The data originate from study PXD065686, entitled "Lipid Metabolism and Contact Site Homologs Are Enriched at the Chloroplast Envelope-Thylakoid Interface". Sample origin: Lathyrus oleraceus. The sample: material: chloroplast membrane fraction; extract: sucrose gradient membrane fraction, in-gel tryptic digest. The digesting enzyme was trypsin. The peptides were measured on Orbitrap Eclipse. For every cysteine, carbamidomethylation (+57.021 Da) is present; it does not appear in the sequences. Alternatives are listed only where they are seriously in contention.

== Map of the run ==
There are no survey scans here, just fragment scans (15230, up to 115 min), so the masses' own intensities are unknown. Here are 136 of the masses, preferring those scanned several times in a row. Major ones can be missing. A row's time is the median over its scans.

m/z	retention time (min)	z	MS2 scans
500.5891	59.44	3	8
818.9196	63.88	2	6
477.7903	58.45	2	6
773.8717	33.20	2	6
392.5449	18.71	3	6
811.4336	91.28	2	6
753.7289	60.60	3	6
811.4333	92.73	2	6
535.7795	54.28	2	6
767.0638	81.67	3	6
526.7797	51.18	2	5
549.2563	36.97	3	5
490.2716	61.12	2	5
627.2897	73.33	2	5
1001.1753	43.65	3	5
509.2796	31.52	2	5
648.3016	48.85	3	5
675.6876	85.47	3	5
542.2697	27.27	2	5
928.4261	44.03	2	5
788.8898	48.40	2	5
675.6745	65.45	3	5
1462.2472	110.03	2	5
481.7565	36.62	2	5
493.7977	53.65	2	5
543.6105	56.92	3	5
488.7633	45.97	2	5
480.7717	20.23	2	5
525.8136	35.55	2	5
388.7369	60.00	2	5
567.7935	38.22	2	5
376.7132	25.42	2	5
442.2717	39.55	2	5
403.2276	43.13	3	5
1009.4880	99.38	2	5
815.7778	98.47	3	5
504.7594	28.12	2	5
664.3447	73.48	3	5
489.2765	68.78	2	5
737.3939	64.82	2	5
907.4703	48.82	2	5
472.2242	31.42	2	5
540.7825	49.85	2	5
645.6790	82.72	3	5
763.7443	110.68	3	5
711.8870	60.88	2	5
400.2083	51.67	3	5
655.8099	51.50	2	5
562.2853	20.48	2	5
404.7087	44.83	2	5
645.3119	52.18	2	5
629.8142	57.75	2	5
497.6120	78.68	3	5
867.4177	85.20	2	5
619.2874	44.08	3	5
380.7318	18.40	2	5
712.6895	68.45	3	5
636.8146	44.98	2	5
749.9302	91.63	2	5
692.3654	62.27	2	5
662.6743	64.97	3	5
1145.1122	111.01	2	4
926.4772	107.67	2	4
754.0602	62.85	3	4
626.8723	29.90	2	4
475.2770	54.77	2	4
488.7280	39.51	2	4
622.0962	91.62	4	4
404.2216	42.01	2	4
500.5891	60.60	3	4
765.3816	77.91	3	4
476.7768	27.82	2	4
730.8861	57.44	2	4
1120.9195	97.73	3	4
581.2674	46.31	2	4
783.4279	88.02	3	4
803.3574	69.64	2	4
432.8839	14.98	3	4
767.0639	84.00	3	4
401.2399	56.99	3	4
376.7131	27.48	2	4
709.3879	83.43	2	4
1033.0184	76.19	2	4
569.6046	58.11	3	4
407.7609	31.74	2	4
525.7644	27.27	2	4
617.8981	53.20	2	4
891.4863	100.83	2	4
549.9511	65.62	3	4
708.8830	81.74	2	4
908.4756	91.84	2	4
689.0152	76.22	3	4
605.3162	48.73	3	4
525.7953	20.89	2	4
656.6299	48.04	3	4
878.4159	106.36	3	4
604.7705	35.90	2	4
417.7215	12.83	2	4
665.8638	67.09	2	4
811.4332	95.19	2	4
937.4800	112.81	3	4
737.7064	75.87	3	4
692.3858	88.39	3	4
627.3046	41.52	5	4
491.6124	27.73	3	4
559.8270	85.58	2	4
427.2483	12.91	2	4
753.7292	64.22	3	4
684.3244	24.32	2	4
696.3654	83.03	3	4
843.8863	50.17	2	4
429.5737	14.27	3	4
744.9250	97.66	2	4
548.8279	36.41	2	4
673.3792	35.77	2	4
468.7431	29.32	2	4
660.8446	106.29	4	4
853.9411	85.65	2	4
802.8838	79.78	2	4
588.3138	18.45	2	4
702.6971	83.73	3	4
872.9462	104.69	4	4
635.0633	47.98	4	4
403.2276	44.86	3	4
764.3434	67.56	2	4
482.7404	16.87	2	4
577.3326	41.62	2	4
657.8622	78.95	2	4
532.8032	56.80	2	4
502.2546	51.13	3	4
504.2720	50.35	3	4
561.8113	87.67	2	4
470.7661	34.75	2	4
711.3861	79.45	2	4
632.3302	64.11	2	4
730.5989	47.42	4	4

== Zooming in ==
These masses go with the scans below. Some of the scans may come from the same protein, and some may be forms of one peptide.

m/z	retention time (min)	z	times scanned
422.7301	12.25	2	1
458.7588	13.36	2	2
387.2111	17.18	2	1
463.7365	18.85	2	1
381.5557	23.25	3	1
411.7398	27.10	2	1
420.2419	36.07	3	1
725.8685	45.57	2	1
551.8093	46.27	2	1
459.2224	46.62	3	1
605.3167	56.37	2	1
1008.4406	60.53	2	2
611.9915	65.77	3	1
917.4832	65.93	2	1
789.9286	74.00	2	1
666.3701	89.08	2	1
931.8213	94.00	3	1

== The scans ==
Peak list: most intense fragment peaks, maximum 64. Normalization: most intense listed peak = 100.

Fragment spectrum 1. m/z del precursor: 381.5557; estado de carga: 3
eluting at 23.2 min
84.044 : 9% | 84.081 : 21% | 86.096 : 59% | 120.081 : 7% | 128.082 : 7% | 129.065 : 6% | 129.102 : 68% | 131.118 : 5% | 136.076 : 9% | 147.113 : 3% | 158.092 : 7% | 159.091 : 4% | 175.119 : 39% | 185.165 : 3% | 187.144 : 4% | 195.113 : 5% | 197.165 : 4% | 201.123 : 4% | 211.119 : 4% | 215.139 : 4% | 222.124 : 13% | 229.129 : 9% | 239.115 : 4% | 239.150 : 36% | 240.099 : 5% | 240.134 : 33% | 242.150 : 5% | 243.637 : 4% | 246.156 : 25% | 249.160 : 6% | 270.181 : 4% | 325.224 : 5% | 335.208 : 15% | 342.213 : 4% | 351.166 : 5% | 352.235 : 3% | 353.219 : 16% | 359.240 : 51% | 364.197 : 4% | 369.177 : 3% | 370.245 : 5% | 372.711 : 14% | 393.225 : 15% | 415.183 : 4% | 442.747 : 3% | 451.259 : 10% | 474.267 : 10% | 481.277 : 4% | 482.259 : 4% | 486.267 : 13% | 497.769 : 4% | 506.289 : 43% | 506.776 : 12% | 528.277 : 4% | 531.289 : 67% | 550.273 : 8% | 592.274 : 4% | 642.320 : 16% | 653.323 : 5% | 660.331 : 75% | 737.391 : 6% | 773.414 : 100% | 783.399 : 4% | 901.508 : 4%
Peak identities: y1 +R 175.119; y2 +A 246.156; y3 +L 359.240; y4 +D 474.267; y5 +G 531.289; y6 +E 660.331; y7 +L 773.414; y8 +K 901.508; y8²⁺ 451.259; b2 +IQ 242.150; b3 +K 370.245; y1-NH3 158.092; y2-NH3 229.129; y3-NH3 342.213; y6-H2O 642.320; y8-NH3²⁺ 442.747; y9-NH3²⁺ 506.776; b3-H2O 352.235; b3-NH3 353.219; int LEGD 415.183; imm(E-H2O) 84.044; imm(K-NH3) 84.081; imm(L/I) 86.096
Candidates:
1. IQKLEGDLAR (secure)
Protein: Transmembrane protein (KIW84_071498, A0A9D4ZTS6)

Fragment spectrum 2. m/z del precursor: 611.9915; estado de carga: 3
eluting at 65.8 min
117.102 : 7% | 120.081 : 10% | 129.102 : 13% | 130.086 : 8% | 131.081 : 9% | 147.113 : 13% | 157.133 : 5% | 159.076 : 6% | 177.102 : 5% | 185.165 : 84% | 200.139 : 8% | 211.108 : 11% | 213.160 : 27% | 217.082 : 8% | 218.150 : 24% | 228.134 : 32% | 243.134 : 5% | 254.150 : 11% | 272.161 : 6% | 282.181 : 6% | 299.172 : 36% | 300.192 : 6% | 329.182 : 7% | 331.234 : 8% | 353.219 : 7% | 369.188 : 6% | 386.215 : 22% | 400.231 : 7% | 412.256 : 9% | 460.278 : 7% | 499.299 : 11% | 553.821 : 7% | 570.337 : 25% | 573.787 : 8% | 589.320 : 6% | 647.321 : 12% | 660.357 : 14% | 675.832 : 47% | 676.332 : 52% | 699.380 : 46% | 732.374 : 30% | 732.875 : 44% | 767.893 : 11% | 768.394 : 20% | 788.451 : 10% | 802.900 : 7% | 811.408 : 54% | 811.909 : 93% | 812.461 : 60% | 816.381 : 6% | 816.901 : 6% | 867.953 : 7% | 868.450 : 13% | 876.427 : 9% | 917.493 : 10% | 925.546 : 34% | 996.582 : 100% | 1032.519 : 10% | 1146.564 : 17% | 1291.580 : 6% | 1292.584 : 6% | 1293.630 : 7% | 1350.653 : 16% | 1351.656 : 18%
Peak identities: y1 +K 147.113; y2 +A 218.150; y3 +I 331.234; y4 +E 460.278; y5 +E 589.320; y6 +A 660.357; y7 +K 788.451; y8 +E 917.493; y9 +D 1032.519; y10 +N 1146.564; y10²⁺ 573.787; y11 +F 1293.630; y11²⁺ 647.321; y12 +G 1350.653; y12²⁺ 675.832; y13²⁺ +L 732.374; y14²⁺ +A 767.893; y15²⁺ +S 811.408; y16²⁺ +L 867.953; b2 +VL 213.160; b3 +S 300.192; y1-H2O 129.102; y1-NH3 130.086; y2-H2O 200.139; y7-NH3²⁺ 386.215; y15-NH3²⁺ 802.900; b3-H2O 282.181; b4-H2O 353.219; a2 185.165; int LSA-H2O 254.150; int LSA 272.161; int EKA 329.182; imm(F) 120.081; y12²⁺ M+1 676.332; y13²⁺ M+1 732.875; y14²⁺ M+1 768.394; y15²⁺ M+1 811.909; y16²⁺ M+1 868.450; y12 M+1 1351.656
Candidates:
1. VLSALGFNDEKAEEIAK (secure)
Protein: Clp R domain-containing protein (KIW84_013161, A0A9D5BJT6)
Likely interfering peptide: VQALLEALPNR, 2+, precursor 612.36. Ions: b2 228.134; b3 299.172; b4 412.256; y4 499.299; y5 570.337; y6 699.380; y7 812.461; y8 925.546; y9 996.582

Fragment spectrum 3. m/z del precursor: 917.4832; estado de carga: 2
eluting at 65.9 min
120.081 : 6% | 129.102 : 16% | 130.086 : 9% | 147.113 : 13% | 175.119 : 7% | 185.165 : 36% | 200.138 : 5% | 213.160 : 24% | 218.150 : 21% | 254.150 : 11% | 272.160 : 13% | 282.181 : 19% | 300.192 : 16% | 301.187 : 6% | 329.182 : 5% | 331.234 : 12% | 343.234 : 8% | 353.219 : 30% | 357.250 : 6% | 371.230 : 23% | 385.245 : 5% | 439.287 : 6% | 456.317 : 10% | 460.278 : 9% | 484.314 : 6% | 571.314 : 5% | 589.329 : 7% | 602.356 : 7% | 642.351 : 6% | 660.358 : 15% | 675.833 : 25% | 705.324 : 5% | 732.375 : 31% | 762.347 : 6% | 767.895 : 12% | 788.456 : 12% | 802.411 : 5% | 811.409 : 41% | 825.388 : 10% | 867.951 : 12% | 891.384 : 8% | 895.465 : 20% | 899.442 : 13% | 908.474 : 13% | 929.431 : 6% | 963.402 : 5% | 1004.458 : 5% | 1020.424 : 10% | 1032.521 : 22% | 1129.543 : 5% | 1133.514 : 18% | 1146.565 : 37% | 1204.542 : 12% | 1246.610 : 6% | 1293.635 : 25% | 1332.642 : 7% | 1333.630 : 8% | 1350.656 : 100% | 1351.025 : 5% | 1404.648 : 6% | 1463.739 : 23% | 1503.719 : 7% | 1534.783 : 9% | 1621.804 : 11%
Same neutral mass as scan 2, in a different charge state and at about the same time. Recurring here: that scan's y10, y11, y12, y12²⁺, y13²⁺, y14²⁺, y15²⁺ and y16²⁺.
Peak identities: y1 +K 147.113; y2 +A 218.150; y3 +I 331.234; y4 +E 460.278; y6 +AE 660.358; y7 +K 788.456; y9 +DE 1032.521; y10 +N 1146.565; y11 +F 1293.635; y12 +G 1350.656; y12²⁺ 675.833; y13 +L 1463.739; y13²⁺ 732.375; y14 +A 1534.783; y14²⁺ 767.895; y15 +S 1621.804; y15²⁺ 811.409; y16²⁺ +L 867.951; b2 +VL 213.160; b3 +S 300.192; b4 +A 371.230; b5 +L 484.314; y1-H2O 129.102; y1-NH3 130.086; y2-H2O 200.138; y5-H2O 571.314; y6-H2O 642.351; y10-NH3 1129.543; y12-H2O 1332.642; y12-NH3 1333.630; y15-H2O²⁺ 802.411; b3-H2O 282.181; b4-H2O 353.219; a2 185.165; a4 343.234; a5 456.317; parent-H2O²⁺ 908.474; int LSA-H2O 254.150; int LSA 272.160; int EKA 329.182; int LSAL 385.245; imm(F) 120.081
Candidates:
1. VLSALGFNDEKAEEIAK (secure)
Protein: Clp R domain-containing protein (KIW84_013161, A0A9D5BJT6)

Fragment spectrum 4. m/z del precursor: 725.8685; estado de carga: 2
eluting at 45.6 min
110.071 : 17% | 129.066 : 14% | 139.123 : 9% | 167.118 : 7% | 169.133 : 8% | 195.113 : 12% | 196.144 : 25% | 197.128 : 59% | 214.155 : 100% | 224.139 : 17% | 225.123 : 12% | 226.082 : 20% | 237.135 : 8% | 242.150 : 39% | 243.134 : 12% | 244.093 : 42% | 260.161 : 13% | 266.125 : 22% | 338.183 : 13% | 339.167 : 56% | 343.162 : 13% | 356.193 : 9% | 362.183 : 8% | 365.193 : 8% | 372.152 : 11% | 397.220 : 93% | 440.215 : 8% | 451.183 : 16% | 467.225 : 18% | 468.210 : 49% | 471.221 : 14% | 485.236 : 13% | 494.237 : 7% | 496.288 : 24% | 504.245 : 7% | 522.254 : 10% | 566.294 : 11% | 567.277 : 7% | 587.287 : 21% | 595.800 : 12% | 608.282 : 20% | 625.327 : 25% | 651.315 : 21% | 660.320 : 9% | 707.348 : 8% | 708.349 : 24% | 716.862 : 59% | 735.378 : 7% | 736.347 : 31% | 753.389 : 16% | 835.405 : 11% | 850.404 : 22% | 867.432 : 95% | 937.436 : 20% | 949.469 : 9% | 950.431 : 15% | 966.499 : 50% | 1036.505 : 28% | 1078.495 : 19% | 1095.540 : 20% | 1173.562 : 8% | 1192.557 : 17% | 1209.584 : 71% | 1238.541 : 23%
Peak identities: y2 +QI 260.161; y3 +H 397.220; y4 +V 496.288; y5 +E 625.327; y6 +Q 753.389; y7 +N 867.432; y8 +V 966.499; y9 +E 1095.540; y10 +N 1209.584; b2 +QI 242.150; b3 +N 356.193; b4 +E 485.236; b11²⁺ 660.320; y2-NH3 243.134; y6-H2O 735.378; y7-NH3 850.404; y8-NH3 949.469; y10-NH3 1192.557; b2-H2O 224.139; b2-NH3 225.123; b3-H2O 338.183; b3-NH3 339.167; b4-H2O 467.225; b4-NH3 468.210; b5-H2O 566.294; b5-NH3 567.277; b8-H2O 937.436; b9-H2O 1036.505; b10-H2O 1173.562; b10-H2O²⁺ 587.287; b11-H2O²⁺ 651.315; a2 214.155; parent-H2O²⁺ 716.862; int NE-H2O 226.082; int VH 237.135; int NE 244.093; int HQ 266.125; int NEV 343.162; int VHQ 365.193; int NQE 372.152; int EVNQ 471.221; int QEVH 494.237; imm(H) 110.071
Candidates:
1. QINEVNQEVHQI (secure)
Protein: Transmembrane protein (KIW84_071498, A0A9D4ZTS6)

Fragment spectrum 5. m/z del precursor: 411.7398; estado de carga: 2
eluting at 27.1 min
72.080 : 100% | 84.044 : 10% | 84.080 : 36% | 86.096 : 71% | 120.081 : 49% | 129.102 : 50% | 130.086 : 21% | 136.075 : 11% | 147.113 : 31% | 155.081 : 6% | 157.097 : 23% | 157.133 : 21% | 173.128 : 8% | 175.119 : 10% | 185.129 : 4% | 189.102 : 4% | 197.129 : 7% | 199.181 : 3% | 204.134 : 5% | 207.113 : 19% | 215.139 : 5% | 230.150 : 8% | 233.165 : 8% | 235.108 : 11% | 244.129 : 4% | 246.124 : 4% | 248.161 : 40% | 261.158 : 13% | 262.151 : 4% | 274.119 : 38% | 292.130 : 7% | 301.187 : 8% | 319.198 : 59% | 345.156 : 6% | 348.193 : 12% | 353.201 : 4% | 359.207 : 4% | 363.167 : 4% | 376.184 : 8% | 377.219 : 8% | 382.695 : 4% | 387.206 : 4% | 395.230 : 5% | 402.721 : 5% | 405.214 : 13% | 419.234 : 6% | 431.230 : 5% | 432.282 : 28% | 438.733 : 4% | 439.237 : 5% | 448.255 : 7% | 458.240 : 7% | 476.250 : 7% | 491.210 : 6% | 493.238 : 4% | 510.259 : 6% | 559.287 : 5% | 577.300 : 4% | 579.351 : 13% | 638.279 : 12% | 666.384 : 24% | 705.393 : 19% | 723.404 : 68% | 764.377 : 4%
Peak identities: y1 +K 147.113; y2 +T 248.161; y3 +A 319.198; y4 +I 432.282; y5 +F 579.351; y6 +S 666.384; y7 +G 723.404; b2 +VG 157.097; b3 +S 244.129; y1-NH3 130.086; y2-H2O 230.150; y3-H2O 301.187; y7-H2O 705.393; y7-H2O²⁺ 353.201; a2 129.102; int IA-CO 157.133; int IA 185.129; int SF-CO 207.113; int FI-CO 233.165; int SF 235.108; int FI 261.158; int GSF-H2O 274.119; int GSF 292.130; int SFI 348.193; int GSFI 405.214; imm(V) 72.080; imm(K-NH3) 84.080; imm(L/I) 86.096; imm(F) 120.081
Candidates:
1. VGSFIATK (secure)
Protein: Smr domain-containing protein (KIW84_042400, A0A9D4XCB9)

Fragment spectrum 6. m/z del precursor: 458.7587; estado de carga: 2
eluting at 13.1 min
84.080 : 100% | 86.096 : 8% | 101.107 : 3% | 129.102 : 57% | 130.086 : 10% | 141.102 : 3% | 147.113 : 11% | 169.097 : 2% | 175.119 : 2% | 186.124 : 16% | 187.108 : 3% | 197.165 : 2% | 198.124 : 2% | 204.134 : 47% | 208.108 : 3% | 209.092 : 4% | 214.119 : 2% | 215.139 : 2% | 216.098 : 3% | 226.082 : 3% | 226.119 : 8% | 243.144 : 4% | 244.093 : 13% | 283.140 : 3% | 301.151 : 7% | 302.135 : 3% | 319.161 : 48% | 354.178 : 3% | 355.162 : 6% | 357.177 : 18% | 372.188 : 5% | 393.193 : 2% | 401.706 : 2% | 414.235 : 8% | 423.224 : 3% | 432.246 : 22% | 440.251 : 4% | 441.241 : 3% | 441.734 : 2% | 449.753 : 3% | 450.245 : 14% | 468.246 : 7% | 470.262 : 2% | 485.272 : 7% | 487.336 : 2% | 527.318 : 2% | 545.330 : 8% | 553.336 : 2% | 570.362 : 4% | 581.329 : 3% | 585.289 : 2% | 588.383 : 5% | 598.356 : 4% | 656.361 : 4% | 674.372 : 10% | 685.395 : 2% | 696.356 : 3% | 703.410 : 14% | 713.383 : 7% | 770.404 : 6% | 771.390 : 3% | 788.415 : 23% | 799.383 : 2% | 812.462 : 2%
Peak identities: y1 +K 147.113; y2 +G 204.134; y3 +N[+0.9840] 319.161; y4 +I 432.246; y5 +I 545.330; y6 +E 674.372; y7 +N 788.415; b2 +KN 243.144; b3 +E 372.188; b4 +I 485.272; b5 +I 598.356; b6 +N[+0.9840] 713.383; b7 +G 770.404; y1-H2O 129.102; y1-NH3 130.086; y2-H2O 186.124; y2-NH3 187.108; y3-H2O 301.151; y3-NH3 302.135; y4-H2O 414.235; y6-H2O 656.361; y7-NH3 771.390; b2-NH3 226.119; b3-H2O 354.178; b3-NH3 355.162; b4-NH3 468.246; b5-NH3 581.329; b6-NH3 696.356; a1 101.107; a5 570.362; parent-H2O²⁺ 449.753; parent-NH3²⁺ 450.245; int NE-CO 216.098; int NE-H2O 226.082; int NE 244.093; int NEI 357.177; int NEII 470.262; imm(K-NH3) 84.080; imm(L/I) 86.096
Candidates:
1. KNEIIN[+0.9840]GK (secure)
Protein: Rieske domain-containing protein (KIW84_025467, A0A9D5BDL3)

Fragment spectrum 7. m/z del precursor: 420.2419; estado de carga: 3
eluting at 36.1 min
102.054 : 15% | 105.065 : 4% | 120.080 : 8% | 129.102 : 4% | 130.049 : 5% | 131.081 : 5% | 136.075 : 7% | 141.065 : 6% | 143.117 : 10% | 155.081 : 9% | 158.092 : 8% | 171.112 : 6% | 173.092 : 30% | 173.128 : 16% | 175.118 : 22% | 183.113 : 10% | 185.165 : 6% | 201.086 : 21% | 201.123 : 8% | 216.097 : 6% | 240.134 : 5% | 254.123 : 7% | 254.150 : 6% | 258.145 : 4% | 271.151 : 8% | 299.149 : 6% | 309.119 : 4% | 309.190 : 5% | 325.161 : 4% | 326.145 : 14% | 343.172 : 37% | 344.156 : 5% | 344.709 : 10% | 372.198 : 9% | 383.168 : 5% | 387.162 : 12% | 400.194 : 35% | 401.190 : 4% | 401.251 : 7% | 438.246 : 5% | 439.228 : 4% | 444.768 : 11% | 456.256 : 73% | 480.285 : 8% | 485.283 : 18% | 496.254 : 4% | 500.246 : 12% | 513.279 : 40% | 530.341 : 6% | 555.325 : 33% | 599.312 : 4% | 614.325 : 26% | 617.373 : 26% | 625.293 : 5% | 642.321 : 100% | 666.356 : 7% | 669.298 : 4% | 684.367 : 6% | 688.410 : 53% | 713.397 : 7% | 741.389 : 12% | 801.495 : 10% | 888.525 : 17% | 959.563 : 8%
Peak identities: y1 +R 175.118; y4 +NLK 530.341; y5 +S 617.373; y5²⁺ 309.190; y6 +A 688.410; y6²⁺ 344.709; y7 +L 801.495; y7²⁺ 401.251; y8 +S 888.525; y8²⁺ 444.768; y9 +A 959.563; y9²⁺ 480.285; b2 +AE 201.086; y1-NH3 158.092; a2 173.092; int VAS-H2O 240.134; int VAS 258.145; imm(E) 102.054
Candidates:
1. AEVASLASNLKR (secure)
Protein: RGS1-HXK1-interacting protein 1 (KIW84_073433, A0A9D4ZVL3)

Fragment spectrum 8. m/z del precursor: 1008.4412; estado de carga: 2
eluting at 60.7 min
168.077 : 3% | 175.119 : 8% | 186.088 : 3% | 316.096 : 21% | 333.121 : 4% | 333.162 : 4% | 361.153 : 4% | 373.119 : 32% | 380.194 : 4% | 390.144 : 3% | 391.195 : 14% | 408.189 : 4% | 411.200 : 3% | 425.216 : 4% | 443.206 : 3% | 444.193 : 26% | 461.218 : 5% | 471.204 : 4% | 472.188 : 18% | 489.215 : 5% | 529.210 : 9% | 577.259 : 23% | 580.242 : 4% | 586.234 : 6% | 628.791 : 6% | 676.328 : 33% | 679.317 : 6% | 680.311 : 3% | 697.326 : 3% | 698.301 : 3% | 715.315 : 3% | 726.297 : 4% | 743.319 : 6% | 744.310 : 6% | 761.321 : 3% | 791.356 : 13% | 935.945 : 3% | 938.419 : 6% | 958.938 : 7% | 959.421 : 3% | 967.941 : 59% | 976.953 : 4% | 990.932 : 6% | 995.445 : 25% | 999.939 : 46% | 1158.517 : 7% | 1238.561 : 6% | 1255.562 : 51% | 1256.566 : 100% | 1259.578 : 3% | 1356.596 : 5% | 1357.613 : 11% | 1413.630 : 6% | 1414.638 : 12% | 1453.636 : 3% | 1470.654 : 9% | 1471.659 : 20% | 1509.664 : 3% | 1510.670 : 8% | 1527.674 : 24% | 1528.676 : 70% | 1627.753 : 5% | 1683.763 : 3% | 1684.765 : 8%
Peak identities: y1 +R 175.119; y3 +SE 391.195; y5 +GE 577.259; y6 +V 676.328; y7 +D 791.356; y8 +F 938.419; y9 +G 995.445; y10 +Y 1158.517; y11 +P 1255.562; y13 +GT 1413.630; y14 +G 1470.654; y15 +G 1527.674; y17 +GV 1683.763; b2 +QG 186.088; b3 +M[+15.9949] 333.121; b4 +G 390.144; b5 +V 489.215; b9 761.321; y14-NH3 1453.636; y15-H2O 1509.664; b2-H2O 168.077; b3-NH3 316.096; b4-NH3 373.119; b5-CH4SO 425.216; b5-H2O 471.204; b5-NH3 472.188; b6-NH3 529.210; b7-NH3 586.234; b9-CH4SO 697.326; b9-H2O 743.319; a5 461.218; parent-NH3²⁺ 999.939; int GM[+15.9949]GV 361.153; int PYGFD 580.242
Candidates:
1. QGM[+15.9949]GVGGGTPYGFDVGESER (secure)
Protein: peptidylprolyl isomerase (KIW84_062100, A0A9D4W605)

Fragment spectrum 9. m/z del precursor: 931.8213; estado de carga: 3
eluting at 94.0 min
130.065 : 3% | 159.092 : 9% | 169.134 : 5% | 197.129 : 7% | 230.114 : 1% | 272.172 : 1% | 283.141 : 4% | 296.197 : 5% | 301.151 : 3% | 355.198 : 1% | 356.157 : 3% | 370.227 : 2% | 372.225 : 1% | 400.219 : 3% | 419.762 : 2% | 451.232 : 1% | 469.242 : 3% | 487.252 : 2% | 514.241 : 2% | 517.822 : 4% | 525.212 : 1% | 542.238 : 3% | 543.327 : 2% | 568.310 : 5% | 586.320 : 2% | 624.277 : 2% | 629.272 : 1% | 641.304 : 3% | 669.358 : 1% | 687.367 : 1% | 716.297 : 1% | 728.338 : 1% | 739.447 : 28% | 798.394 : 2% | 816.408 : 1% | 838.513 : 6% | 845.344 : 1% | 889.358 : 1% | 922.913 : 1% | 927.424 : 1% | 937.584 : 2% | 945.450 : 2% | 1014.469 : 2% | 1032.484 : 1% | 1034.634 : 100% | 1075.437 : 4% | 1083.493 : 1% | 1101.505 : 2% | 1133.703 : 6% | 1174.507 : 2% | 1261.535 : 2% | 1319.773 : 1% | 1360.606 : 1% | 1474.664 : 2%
Peak identities: y2 +PR 272.172; y5 +SAL 543.327; y7 +PV 739.447; y7²⁺ 370.227; y8 +V 838.513; y8²⁺ 419.762; y9 +V 937.584; y10 +P 1034.634; y10²⁺ 517.822; y11 +V 1133.703; y12 +W 1319.773; b3 +ATQ 301.151; b4 +V 400.219; b5 +S 487.252; b6 +V 586.320; b7 +T 687.367; b8 +E 816.408; b9 +E 945.450; b10 +S 1032.484; b15 1474.664; b3-H2O 283.141; b5-H2O 469.242; b6-H2O 568.310; b7-H2O 669.358; b8-H2O 798.394; b10-H2O 1014.469; b11-H2O 1101.505; a4 372.225; int VP-CO 169.134; int VP 197.129; int TQ 230.114; int VPV 296.197; int PVSA 355.198; int PSGN 356.157; int PSGNW 542.238; int PSGNWV 641.304; imm(W) 159.092
Candidates:
1. ATQVSVTEESSPSGNWVPVVPVSALPR (secure)
Protein: Rieske domain-containing protein (KIW84_025467, A0A9D5BDL3)

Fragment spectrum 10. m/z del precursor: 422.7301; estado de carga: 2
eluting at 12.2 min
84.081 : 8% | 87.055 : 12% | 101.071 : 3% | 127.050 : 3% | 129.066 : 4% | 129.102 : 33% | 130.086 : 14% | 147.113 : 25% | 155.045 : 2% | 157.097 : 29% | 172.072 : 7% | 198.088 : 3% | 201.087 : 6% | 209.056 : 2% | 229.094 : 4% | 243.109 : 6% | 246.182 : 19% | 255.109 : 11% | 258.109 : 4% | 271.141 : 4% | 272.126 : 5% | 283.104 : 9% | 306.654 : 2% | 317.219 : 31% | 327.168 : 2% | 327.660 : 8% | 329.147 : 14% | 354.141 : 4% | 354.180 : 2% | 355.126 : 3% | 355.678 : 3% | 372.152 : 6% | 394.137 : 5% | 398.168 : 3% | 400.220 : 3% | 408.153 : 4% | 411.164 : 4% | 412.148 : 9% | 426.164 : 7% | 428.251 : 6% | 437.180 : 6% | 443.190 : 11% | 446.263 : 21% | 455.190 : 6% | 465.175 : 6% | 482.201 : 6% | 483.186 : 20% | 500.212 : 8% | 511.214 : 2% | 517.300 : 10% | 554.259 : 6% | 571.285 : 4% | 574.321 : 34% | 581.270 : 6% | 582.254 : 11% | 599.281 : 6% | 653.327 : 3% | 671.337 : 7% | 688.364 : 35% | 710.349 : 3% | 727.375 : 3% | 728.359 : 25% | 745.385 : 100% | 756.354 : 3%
Peak identities: y1 +K 147.113; y2 +V 246.182; y3 +A 317.219; y4 +E 446.263; y5 +A 517.300; y6 +G 574.321; y7 +N 688.364; y8 +G 745.385; b2 +VG 157.097; b3 +N 271.141; b7 599.281; y1-NH3 130.086; y4-H2O 428.251; y7-NH3 671.337; y8-H2O 727.375; y8-NH3 728.359; b6-NH3 511.214; b7-H2O 581.270; b7-NH3 582.254; a2 129.102; a7 571.285; int GA-CO 101.071; int GA 129.066; int GN 172.072; int AE 201.087; int GNG 229.094; int NGA 243.109; int GAE 258.109; int AEA 272.126; int GAEA 329.147; int NGAE 372.152; imm(K-NH3) 84.081; imm(N) 87.055
Candidates:
1. VGNGAEAVK (secure)
Protein: peptidylprolyl isomerase (KIW84_062100, A0A9D4W605)

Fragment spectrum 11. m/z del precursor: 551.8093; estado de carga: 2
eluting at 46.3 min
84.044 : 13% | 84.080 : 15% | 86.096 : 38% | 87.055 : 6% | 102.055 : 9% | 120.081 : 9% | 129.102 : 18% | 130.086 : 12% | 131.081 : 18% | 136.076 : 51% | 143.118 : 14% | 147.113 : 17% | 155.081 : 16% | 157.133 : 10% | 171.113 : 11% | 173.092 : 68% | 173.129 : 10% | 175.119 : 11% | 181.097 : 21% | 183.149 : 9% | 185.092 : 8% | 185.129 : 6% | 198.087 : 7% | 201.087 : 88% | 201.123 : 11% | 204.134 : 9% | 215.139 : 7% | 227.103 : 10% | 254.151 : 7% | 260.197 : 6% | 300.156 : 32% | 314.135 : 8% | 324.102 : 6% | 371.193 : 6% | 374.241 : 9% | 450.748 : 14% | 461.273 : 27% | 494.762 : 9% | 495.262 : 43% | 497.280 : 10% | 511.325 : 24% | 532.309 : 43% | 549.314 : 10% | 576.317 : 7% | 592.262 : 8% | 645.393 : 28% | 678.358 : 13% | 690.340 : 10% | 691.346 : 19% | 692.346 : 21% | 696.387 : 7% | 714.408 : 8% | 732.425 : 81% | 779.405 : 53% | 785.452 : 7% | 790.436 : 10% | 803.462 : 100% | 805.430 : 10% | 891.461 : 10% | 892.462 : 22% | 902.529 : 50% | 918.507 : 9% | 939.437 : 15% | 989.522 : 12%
Against scan 7, the neutral mass is about 156.10 Da lighter. The peaks in common include that scan's b2. Moved by the same mass: scan 7's y4 to 374.241 (y3 here), y5 to 461.273 (y4 here), y6 to 532.309 (y5 here), y7 to 645.393 (y6 here), y8 to 732.425 (y7 here).
Peak identities: y1 +K 147.113; y2 +L 260.197; y3 +N 374.241; y4 +S 461.273; y5 +A 532.309; y6 +L 645.393; y7 +S 732.425; y8 +A 803.462; y9 +V 902.529; b2 +AE 201.087; b3 +V 300.156; b4 +A 371.193; y1-H2O 129.102; y1-NH3 130.086; y8-H2O 785.452; a2 173.092; int VA-CO 143.118; int LA-CO 157.133; int VA 171.113; int SL-CO 173.129; int LA 185.129; int SL 201.123; imm(E-H2O) 84.044; imm(K-NH3) 84.080; imm(L/I) 86.096; imm(N) 87.055; imm(E) 102.055
Candidates:
1. AEVASLASNLK (secure)
Protein: RGS1-HXK1-interacting protein 1 (KIW84_073433, A0A9D4ZVL3)
Likely interfering peptide: YCTENFLR, 2+, precursor 551.75. Ions: y1 175.119; b2 324.102; y4 549.314; y5 678.358; y6 779.405; y7 939.437

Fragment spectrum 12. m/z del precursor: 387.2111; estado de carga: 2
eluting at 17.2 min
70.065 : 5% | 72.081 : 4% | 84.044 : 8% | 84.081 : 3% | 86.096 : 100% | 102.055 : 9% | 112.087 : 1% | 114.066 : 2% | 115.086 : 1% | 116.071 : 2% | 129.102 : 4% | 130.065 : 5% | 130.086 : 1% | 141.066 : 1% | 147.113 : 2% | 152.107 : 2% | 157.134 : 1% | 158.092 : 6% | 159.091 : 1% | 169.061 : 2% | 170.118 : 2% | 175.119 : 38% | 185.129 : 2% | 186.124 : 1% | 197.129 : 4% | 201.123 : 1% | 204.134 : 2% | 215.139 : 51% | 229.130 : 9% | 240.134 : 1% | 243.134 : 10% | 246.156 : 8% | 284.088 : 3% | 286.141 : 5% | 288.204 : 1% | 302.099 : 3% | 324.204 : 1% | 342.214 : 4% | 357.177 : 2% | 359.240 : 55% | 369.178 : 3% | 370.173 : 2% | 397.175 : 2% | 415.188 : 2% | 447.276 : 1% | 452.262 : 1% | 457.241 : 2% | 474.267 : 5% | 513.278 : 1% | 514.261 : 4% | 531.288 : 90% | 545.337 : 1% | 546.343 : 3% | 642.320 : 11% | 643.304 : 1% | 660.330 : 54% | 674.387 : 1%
Compared with scan 1, this peptide measures about 369.24 Da lighter. Shared peaks include that scan's y1, y2, y3, y4, y5 and y6.
Peak identities: y1 +R 175.119; y2 +A 246.156; y3 +L 359.240; y4 +D 474.267; y5 +G 531.288; y6 +E 660.330; b2 +LE 243.134; y1-NH3 158.092; y2-NH3 229.130; y3-NH3 342.214; y4-NH3 457.241; y5-H2O 513.278; y5-NH3 514.261; y6-H2O 642.320; y6-NH3 643.304; b4-H2O 397.175; a2 215.139; int LA-CO 157.134; int LA 185.129; int EGD-H2O 284.088; int GDL 286.141; int EGD 302.099; int GDLA 357.177; imm(E-H2O) 84.044; imm(L/I) 86.096; imm(E) 102.055; imm(R-NH3) 112.087
Candidates:
1. LEGDLAR (secure)
Protein: Transmembrane protein (KIW84_071498, A0A9D4ZTS6)

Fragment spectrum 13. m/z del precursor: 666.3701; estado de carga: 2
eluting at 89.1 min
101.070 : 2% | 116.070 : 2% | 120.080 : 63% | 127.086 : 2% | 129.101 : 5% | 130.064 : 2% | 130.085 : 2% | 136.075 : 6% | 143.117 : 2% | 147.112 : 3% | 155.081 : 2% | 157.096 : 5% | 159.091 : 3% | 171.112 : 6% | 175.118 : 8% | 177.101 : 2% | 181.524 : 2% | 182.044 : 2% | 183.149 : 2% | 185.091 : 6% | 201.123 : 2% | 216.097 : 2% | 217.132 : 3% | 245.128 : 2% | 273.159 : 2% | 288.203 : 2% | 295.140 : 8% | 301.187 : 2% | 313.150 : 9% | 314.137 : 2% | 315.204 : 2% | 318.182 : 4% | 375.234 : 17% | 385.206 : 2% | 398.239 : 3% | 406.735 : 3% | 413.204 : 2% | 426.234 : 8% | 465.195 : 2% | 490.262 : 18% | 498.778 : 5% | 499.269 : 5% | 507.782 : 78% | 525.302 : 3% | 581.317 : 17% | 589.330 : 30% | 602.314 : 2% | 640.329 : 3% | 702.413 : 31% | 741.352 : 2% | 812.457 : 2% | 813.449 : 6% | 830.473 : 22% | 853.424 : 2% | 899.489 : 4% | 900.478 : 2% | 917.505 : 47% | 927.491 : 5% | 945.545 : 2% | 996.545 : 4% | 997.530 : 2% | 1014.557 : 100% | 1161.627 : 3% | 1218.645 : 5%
Peak identities: y1 +R 175.118; y2 +L 288.203; y3 +S 375.234; y4 +D 490.262; y5 +V 589.330; y6 +L 702.413; y7 +Q 830.473; y8 +S 917.505; y9 +P 1014.557; y9²⁺ 507.782; y10 +F 1161.627; y10²⁺ 581.317; y11 +G 1218.645; b2 +LG 171.112; b3 +F 318.182; y7-H2O 812.457; y7-NH3 813.449; y7-H2O²⁺ 406.735; y8-H2O 899.489; y8-NH3 900.478; y9-H2O 996.545; y9-NH3 997.530; y9-H2O²⁺ 498.778; y9-NH3²⁺ 499.269; a2 143.117; int PS-CO 157.096; int PS 185.091; int SL 201.123; int SQ 216.097; int FP-CO 217.132; int FP 245.128; int PSQ-H2O 295.140; int PSQ 313.150; int PSQL 426.234; int PSQLV 525.302; int PSQLVD 640.329; imm(Q) 101.070; imm(F) 120.080
Candidates:
1. LGFPSQLVDSLR (secure)
Protein: DEAD-box ATP-dependent RNA helicase 3 (KIW84_064259, A0A9D4WDV2)

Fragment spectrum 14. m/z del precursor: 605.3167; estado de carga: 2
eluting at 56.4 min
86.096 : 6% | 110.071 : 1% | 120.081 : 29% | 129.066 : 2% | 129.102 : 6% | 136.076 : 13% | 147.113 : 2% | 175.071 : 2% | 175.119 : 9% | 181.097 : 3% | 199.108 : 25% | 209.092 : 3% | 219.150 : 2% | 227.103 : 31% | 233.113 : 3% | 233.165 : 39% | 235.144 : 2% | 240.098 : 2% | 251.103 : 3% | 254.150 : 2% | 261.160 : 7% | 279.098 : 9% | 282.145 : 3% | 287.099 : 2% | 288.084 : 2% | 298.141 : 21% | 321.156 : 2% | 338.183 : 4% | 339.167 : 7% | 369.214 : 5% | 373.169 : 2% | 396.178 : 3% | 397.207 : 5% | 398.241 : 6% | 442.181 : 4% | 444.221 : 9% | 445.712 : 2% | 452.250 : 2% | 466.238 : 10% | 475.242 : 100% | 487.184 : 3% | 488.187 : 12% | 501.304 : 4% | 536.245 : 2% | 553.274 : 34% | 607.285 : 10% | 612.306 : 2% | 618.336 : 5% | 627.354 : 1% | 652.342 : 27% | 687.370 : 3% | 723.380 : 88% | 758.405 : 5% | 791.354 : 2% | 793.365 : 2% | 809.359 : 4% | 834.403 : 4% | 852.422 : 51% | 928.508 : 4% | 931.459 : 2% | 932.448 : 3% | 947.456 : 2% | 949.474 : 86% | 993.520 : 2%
Peak identities: y1 +R 175.119; y2 +Y 338.183; y3 +Q 466.238; y4 +S 553.274; y5 +V 652.342; y6 +A 723.380; y7 +E 852.422; y8 +P 949.474; y8²⁺ 475.242; b2 +FL 261.160; y2-NH3 321.156; y4-NH3 536.245; y8-H2O 931.459; y8-NH3 932.448; a2 233.165; int PE-CO 199.108; int PE-H2O 209.092; int PE 227.103; int PEA 298.141; int PEAV 397.207; imm(L/I) 86.096; imm(F) 120.081; imm(Y) 136.076
Candidates:
1. FLPEAVSQYR (secure)
Protein: RGS1-HXK1-interacting protein 1 (KIW84_073433, A0A9D4ZVL3)

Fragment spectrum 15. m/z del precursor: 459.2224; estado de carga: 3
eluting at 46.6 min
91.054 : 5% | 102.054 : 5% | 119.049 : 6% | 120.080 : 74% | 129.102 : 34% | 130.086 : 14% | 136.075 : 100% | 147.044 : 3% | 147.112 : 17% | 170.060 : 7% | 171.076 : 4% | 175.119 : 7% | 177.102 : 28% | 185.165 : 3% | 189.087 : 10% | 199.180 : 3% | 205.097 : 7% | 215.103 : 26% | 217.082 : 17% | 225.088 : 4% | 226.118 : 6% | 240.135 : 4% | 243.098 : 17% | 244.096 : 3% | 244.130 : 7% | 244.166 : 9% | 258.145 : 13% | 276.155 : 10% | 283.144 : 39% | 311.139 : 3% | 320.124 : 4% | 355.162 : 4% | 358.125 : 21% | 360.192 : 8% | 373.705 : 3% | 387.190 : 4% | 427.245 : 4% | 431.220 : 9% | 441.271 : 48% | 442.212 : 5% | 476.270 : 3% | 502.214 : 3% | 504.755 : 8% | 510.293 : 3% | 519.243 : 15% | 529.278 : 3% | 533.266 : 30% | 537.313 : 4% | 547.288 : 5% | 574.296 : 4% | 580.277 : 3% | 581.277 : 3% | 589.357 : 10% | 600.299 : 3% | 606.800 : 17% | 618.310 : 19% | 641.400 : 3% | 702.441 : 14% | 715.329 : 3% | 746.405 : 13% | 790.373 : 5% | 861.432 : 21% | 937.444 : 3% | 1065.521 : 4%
Peak identities: y1 +K 147.112; y2 +E 276.155; y4 +NE 519.243; y5 +V 618.310; y6 +K 746.405; y6²⁺ 373.705; y7 +D 861.432; y7²⁺ 431.220; y8²⁺ +F 504.755; y9 +G 1065.521; y9²⁺ 533.266; y10²⁺ +F 606.800; b2 +YF 311.139; y1-H2O 129.102; y1-NH3 130.086; y2-H2O 258.145; y3-H2O 387.190; y4-NH3 502.214; y5-H2O 600.299; a2 283.144; int FG-CO 177.102; int FG 205.097; int DK 244.130; int GFD 320.124; imm(E) 102.054; imm(F) 120.080; imm(Y) 136.075
Candidates:
1. YFGFDKVNEEK (secure)
Protein: Transmembrane protein (KIW84_020318, A0A9D4Y5C9)

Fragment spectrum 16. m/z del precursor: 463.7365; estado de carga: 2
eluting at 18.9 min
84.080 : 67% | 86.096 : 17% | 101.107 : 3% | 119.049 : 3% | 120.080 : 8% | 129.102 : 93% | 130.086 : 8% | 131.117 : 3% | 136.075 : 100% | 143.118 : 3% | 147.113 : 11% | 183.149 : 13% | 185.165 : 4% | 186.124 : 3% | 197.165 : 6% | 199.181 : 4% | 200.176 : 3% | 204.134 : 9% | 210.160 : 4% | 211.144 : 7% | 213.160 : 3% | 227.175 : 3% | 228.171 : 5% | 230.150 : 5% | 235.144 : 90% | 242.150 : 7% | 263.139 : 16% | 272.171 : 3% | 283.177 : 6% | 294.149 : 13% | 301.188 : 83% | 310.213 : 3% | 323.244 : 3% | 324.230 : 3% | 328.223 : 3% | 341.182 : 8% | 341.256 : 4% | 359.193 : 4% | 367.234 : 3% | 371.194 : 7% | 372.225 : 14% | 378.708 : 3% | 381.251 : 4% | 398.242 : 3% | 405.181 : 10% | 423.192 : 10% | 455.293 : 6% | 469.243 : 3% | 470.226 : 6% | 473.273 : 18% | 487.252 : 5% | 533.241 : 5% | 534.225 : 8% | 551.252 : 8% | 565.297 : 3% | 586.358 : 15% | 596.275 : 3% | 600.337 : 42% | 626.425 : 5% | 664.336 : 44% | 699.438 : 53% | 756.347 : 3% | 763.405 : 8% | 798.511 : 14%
Peak identities: y1 +K 147.113; y2 +M[+15.9949] 294.149; y3 +E 423.192; y4 +Q 551.252; y5 +L 664.336; y6 +V 763.405; b2 +YV 263.139; y1-H2O 129.102; y1-NH3 130.086; y2-CH4SO 230.150; y3-CH4SO 359.193; y3-H2O 405.181; y4-H2O 533.241; y4-NH3 534.225; y5-CH4SO 600.337; b4-NH3 487.252; a2 235.144; int LQE 371.194; imm(K-NH3) 84.080; imm(L/I) 86.096; imm(K) 101.107; imm(Y) 136.075
Candidates:
1. YVLQEM[+15.9949]K (secure)
Protein: Smr domain-containing protein (KIW84_042400, A0A9D4XCB9)
Likely interfering peptide: KVLITAPGK, 2+, precursor 463.81. Ions: y2 204.134; b2 228.171; y3 301.188; b3 341.256; y4 372.225; y5 473.273; y6 586.358; b6 626.425; y7 699.438; y8 798.511

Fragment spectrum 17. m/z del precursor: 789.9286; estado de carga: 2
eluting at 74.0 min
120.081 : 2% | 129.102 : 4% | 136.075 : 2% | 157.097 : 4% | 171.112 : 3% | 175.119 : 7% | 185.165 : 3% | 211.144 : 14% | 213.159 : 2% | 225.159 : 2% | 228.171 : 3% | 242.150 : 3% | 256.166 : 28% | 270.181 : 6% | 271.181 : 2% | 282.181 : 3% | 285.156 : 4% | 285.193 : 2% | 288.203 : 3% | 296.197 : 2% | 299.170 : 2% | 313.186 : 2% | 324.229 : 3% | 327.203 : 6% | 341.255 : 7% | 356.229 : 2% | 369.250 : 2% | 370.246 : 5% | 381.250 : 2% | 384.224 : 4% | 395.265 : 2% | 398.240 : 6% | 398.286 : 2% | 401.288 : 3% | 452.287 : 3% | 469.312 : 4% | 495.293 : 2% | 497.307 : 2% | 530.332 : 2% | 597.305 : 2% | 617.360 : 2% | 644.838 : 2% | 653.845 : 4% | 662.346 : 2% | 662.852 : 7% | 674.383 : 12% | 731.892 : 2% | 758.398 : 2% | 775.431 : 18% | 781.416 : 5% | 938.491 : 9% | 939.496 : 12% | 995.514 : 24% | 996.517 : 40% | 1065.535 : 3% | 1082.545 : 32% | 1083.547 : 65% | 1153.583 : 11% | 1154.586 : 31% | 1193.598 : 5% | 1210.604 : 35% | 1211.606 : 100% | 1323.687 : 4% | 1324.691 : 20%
Peak identities: y1 +R 175.119; y2 +L 288.203; y3 +I 401.288; y4 +E 530.332; y5 +S 617.360; y6 +G 674.383; y7 +T 775.431; y8 +Y 938.491; y9 +G 995.514; y10 +S 1082.545; y11 +A 1153.583; y12 +G 1210.604; y13 +L 1323.687; y13²⁺ 662.346; b2 +VG 157.097; b3 +V 256.166; b4 +L 369.250; b6 +GA 497.307; y7-NH3 758.398; a2 129.102; a3 228.171; a4 341.255; a6 469.312; parent-NH3²⁺ 781.416; int LGA 242.150; int GVL 270.181; int GVLG 327.203; imm(Y) 136.075
Candidates:
1. VGVLGASGYTGSEILR (secure)
Protein: Probable N-acetyl-gamma-glutamyl-phosphate reductase, chloroplastic (KIW84_063014, A0A9D5A921)

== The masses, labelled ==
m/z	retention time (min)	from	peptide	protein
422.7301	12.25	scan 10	VGNGAEAVK	peptidylprolyl isomerase (A0A9D4W605)
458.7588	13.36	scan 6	KNEIIN[+0.9840]GK	Rieske domain-containing protein (A0A9D5BDL3)
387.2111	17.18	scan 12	LEGDLAR	Transmembrane protein (A0A9D4ZTS6)
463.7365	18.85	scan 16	YVLQEM[+15.9949]K	Smr domain-containing protein (A0A9D4XCB9)
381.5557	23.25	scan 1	IQKLEGDLAR	Transmembrane protein (A0A9D4ZTS6)
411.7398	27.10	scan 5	VGSFIATK	Smr domain-containing protein (A0A9D4XCB9)
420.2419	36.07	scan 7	AEVASLASNLKR	RGS1-HXK1-interacting protein 1 (A0A9D4ZVL3)
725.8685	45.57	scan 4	QINEVNQEVHQI	Transmembrane protein (A0A9D4ZTS6)
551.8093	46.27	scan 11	AEVASLASNLK	RGS1-HXK1-interacting protein 1 (A0A9D4ZVL3)
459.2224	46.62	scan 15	YFGFDKVNEEK	Transmembrane protein (A0A9D4Y5C9)
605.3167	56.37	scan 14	FLPEAVSQYR	RGS1-HXK1-interacting protein 1 (A0A9D4ZVL3)
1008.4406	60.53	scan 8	QGM[+15.9949]GVGGGTPYGFDVGESER	peptidylprolyl isomerase (A0A9D4W605)
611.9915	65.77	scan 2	VLSALGFNDEKAEEIAK	Clp R domain-containing protein (A0A9D5BJT6)
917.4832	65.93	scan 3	VLSALGFNDEKAEEIAK	Clp R domain-containing protein (A0A9D5BJT6)
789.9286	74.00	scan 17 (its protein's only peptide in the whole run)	VGVLGASGYTGSEILR	Probable N-acetyl-gamma-glutamyl-phosphate reductase, chloroplastic (A0A9D5A921) (rests on one peptide)
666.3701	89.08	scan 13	LGFPSQLVDSLR	DEAD-box ATP-dependent RNA helicase 3 (A0A9D4WDV2)
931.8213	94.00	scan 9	ATQVSVTEESSPSGNWVPVVPVSALPR	Rieske domain-containing protein (A0A9D5BDL3)

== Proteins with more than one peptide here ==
- Scans 1, 4 and 12: 3 peptides of Transmembrane protein (KIW84_071498, A0A9D4ZTS6). These scans cover residues 149-158 and 251-262 of its 262 residues.
- Scans 5 and 16: 2 peptides of Smr domain-containing protein (KIW84_042400, A0A9D4XCB9). These scans cover residues 314-320 and 688-695 of its 713 residues.
- Scans 6 and 9: 2 peptides of Rieske domain-containing protein (KIW84_025467, A0A9D5BDL3). These scans cover residues 57-83 and 233-240 of its 278 residues.
- Scans 7, 11 and 14: 3 peptides of RGS1-HXK1-interacting protein 1 (KIW84_073433, A0A9D4ZVL3). These scans cover residues 58-67 and 208-219 of its 238 residues.
- Scans 8 and 10: 2 peptides of peptidylprolyl isomerase (KIW84_062100, A0A9D4W605). These scans cover residues 115-123 and 145-164 of its 231 residues.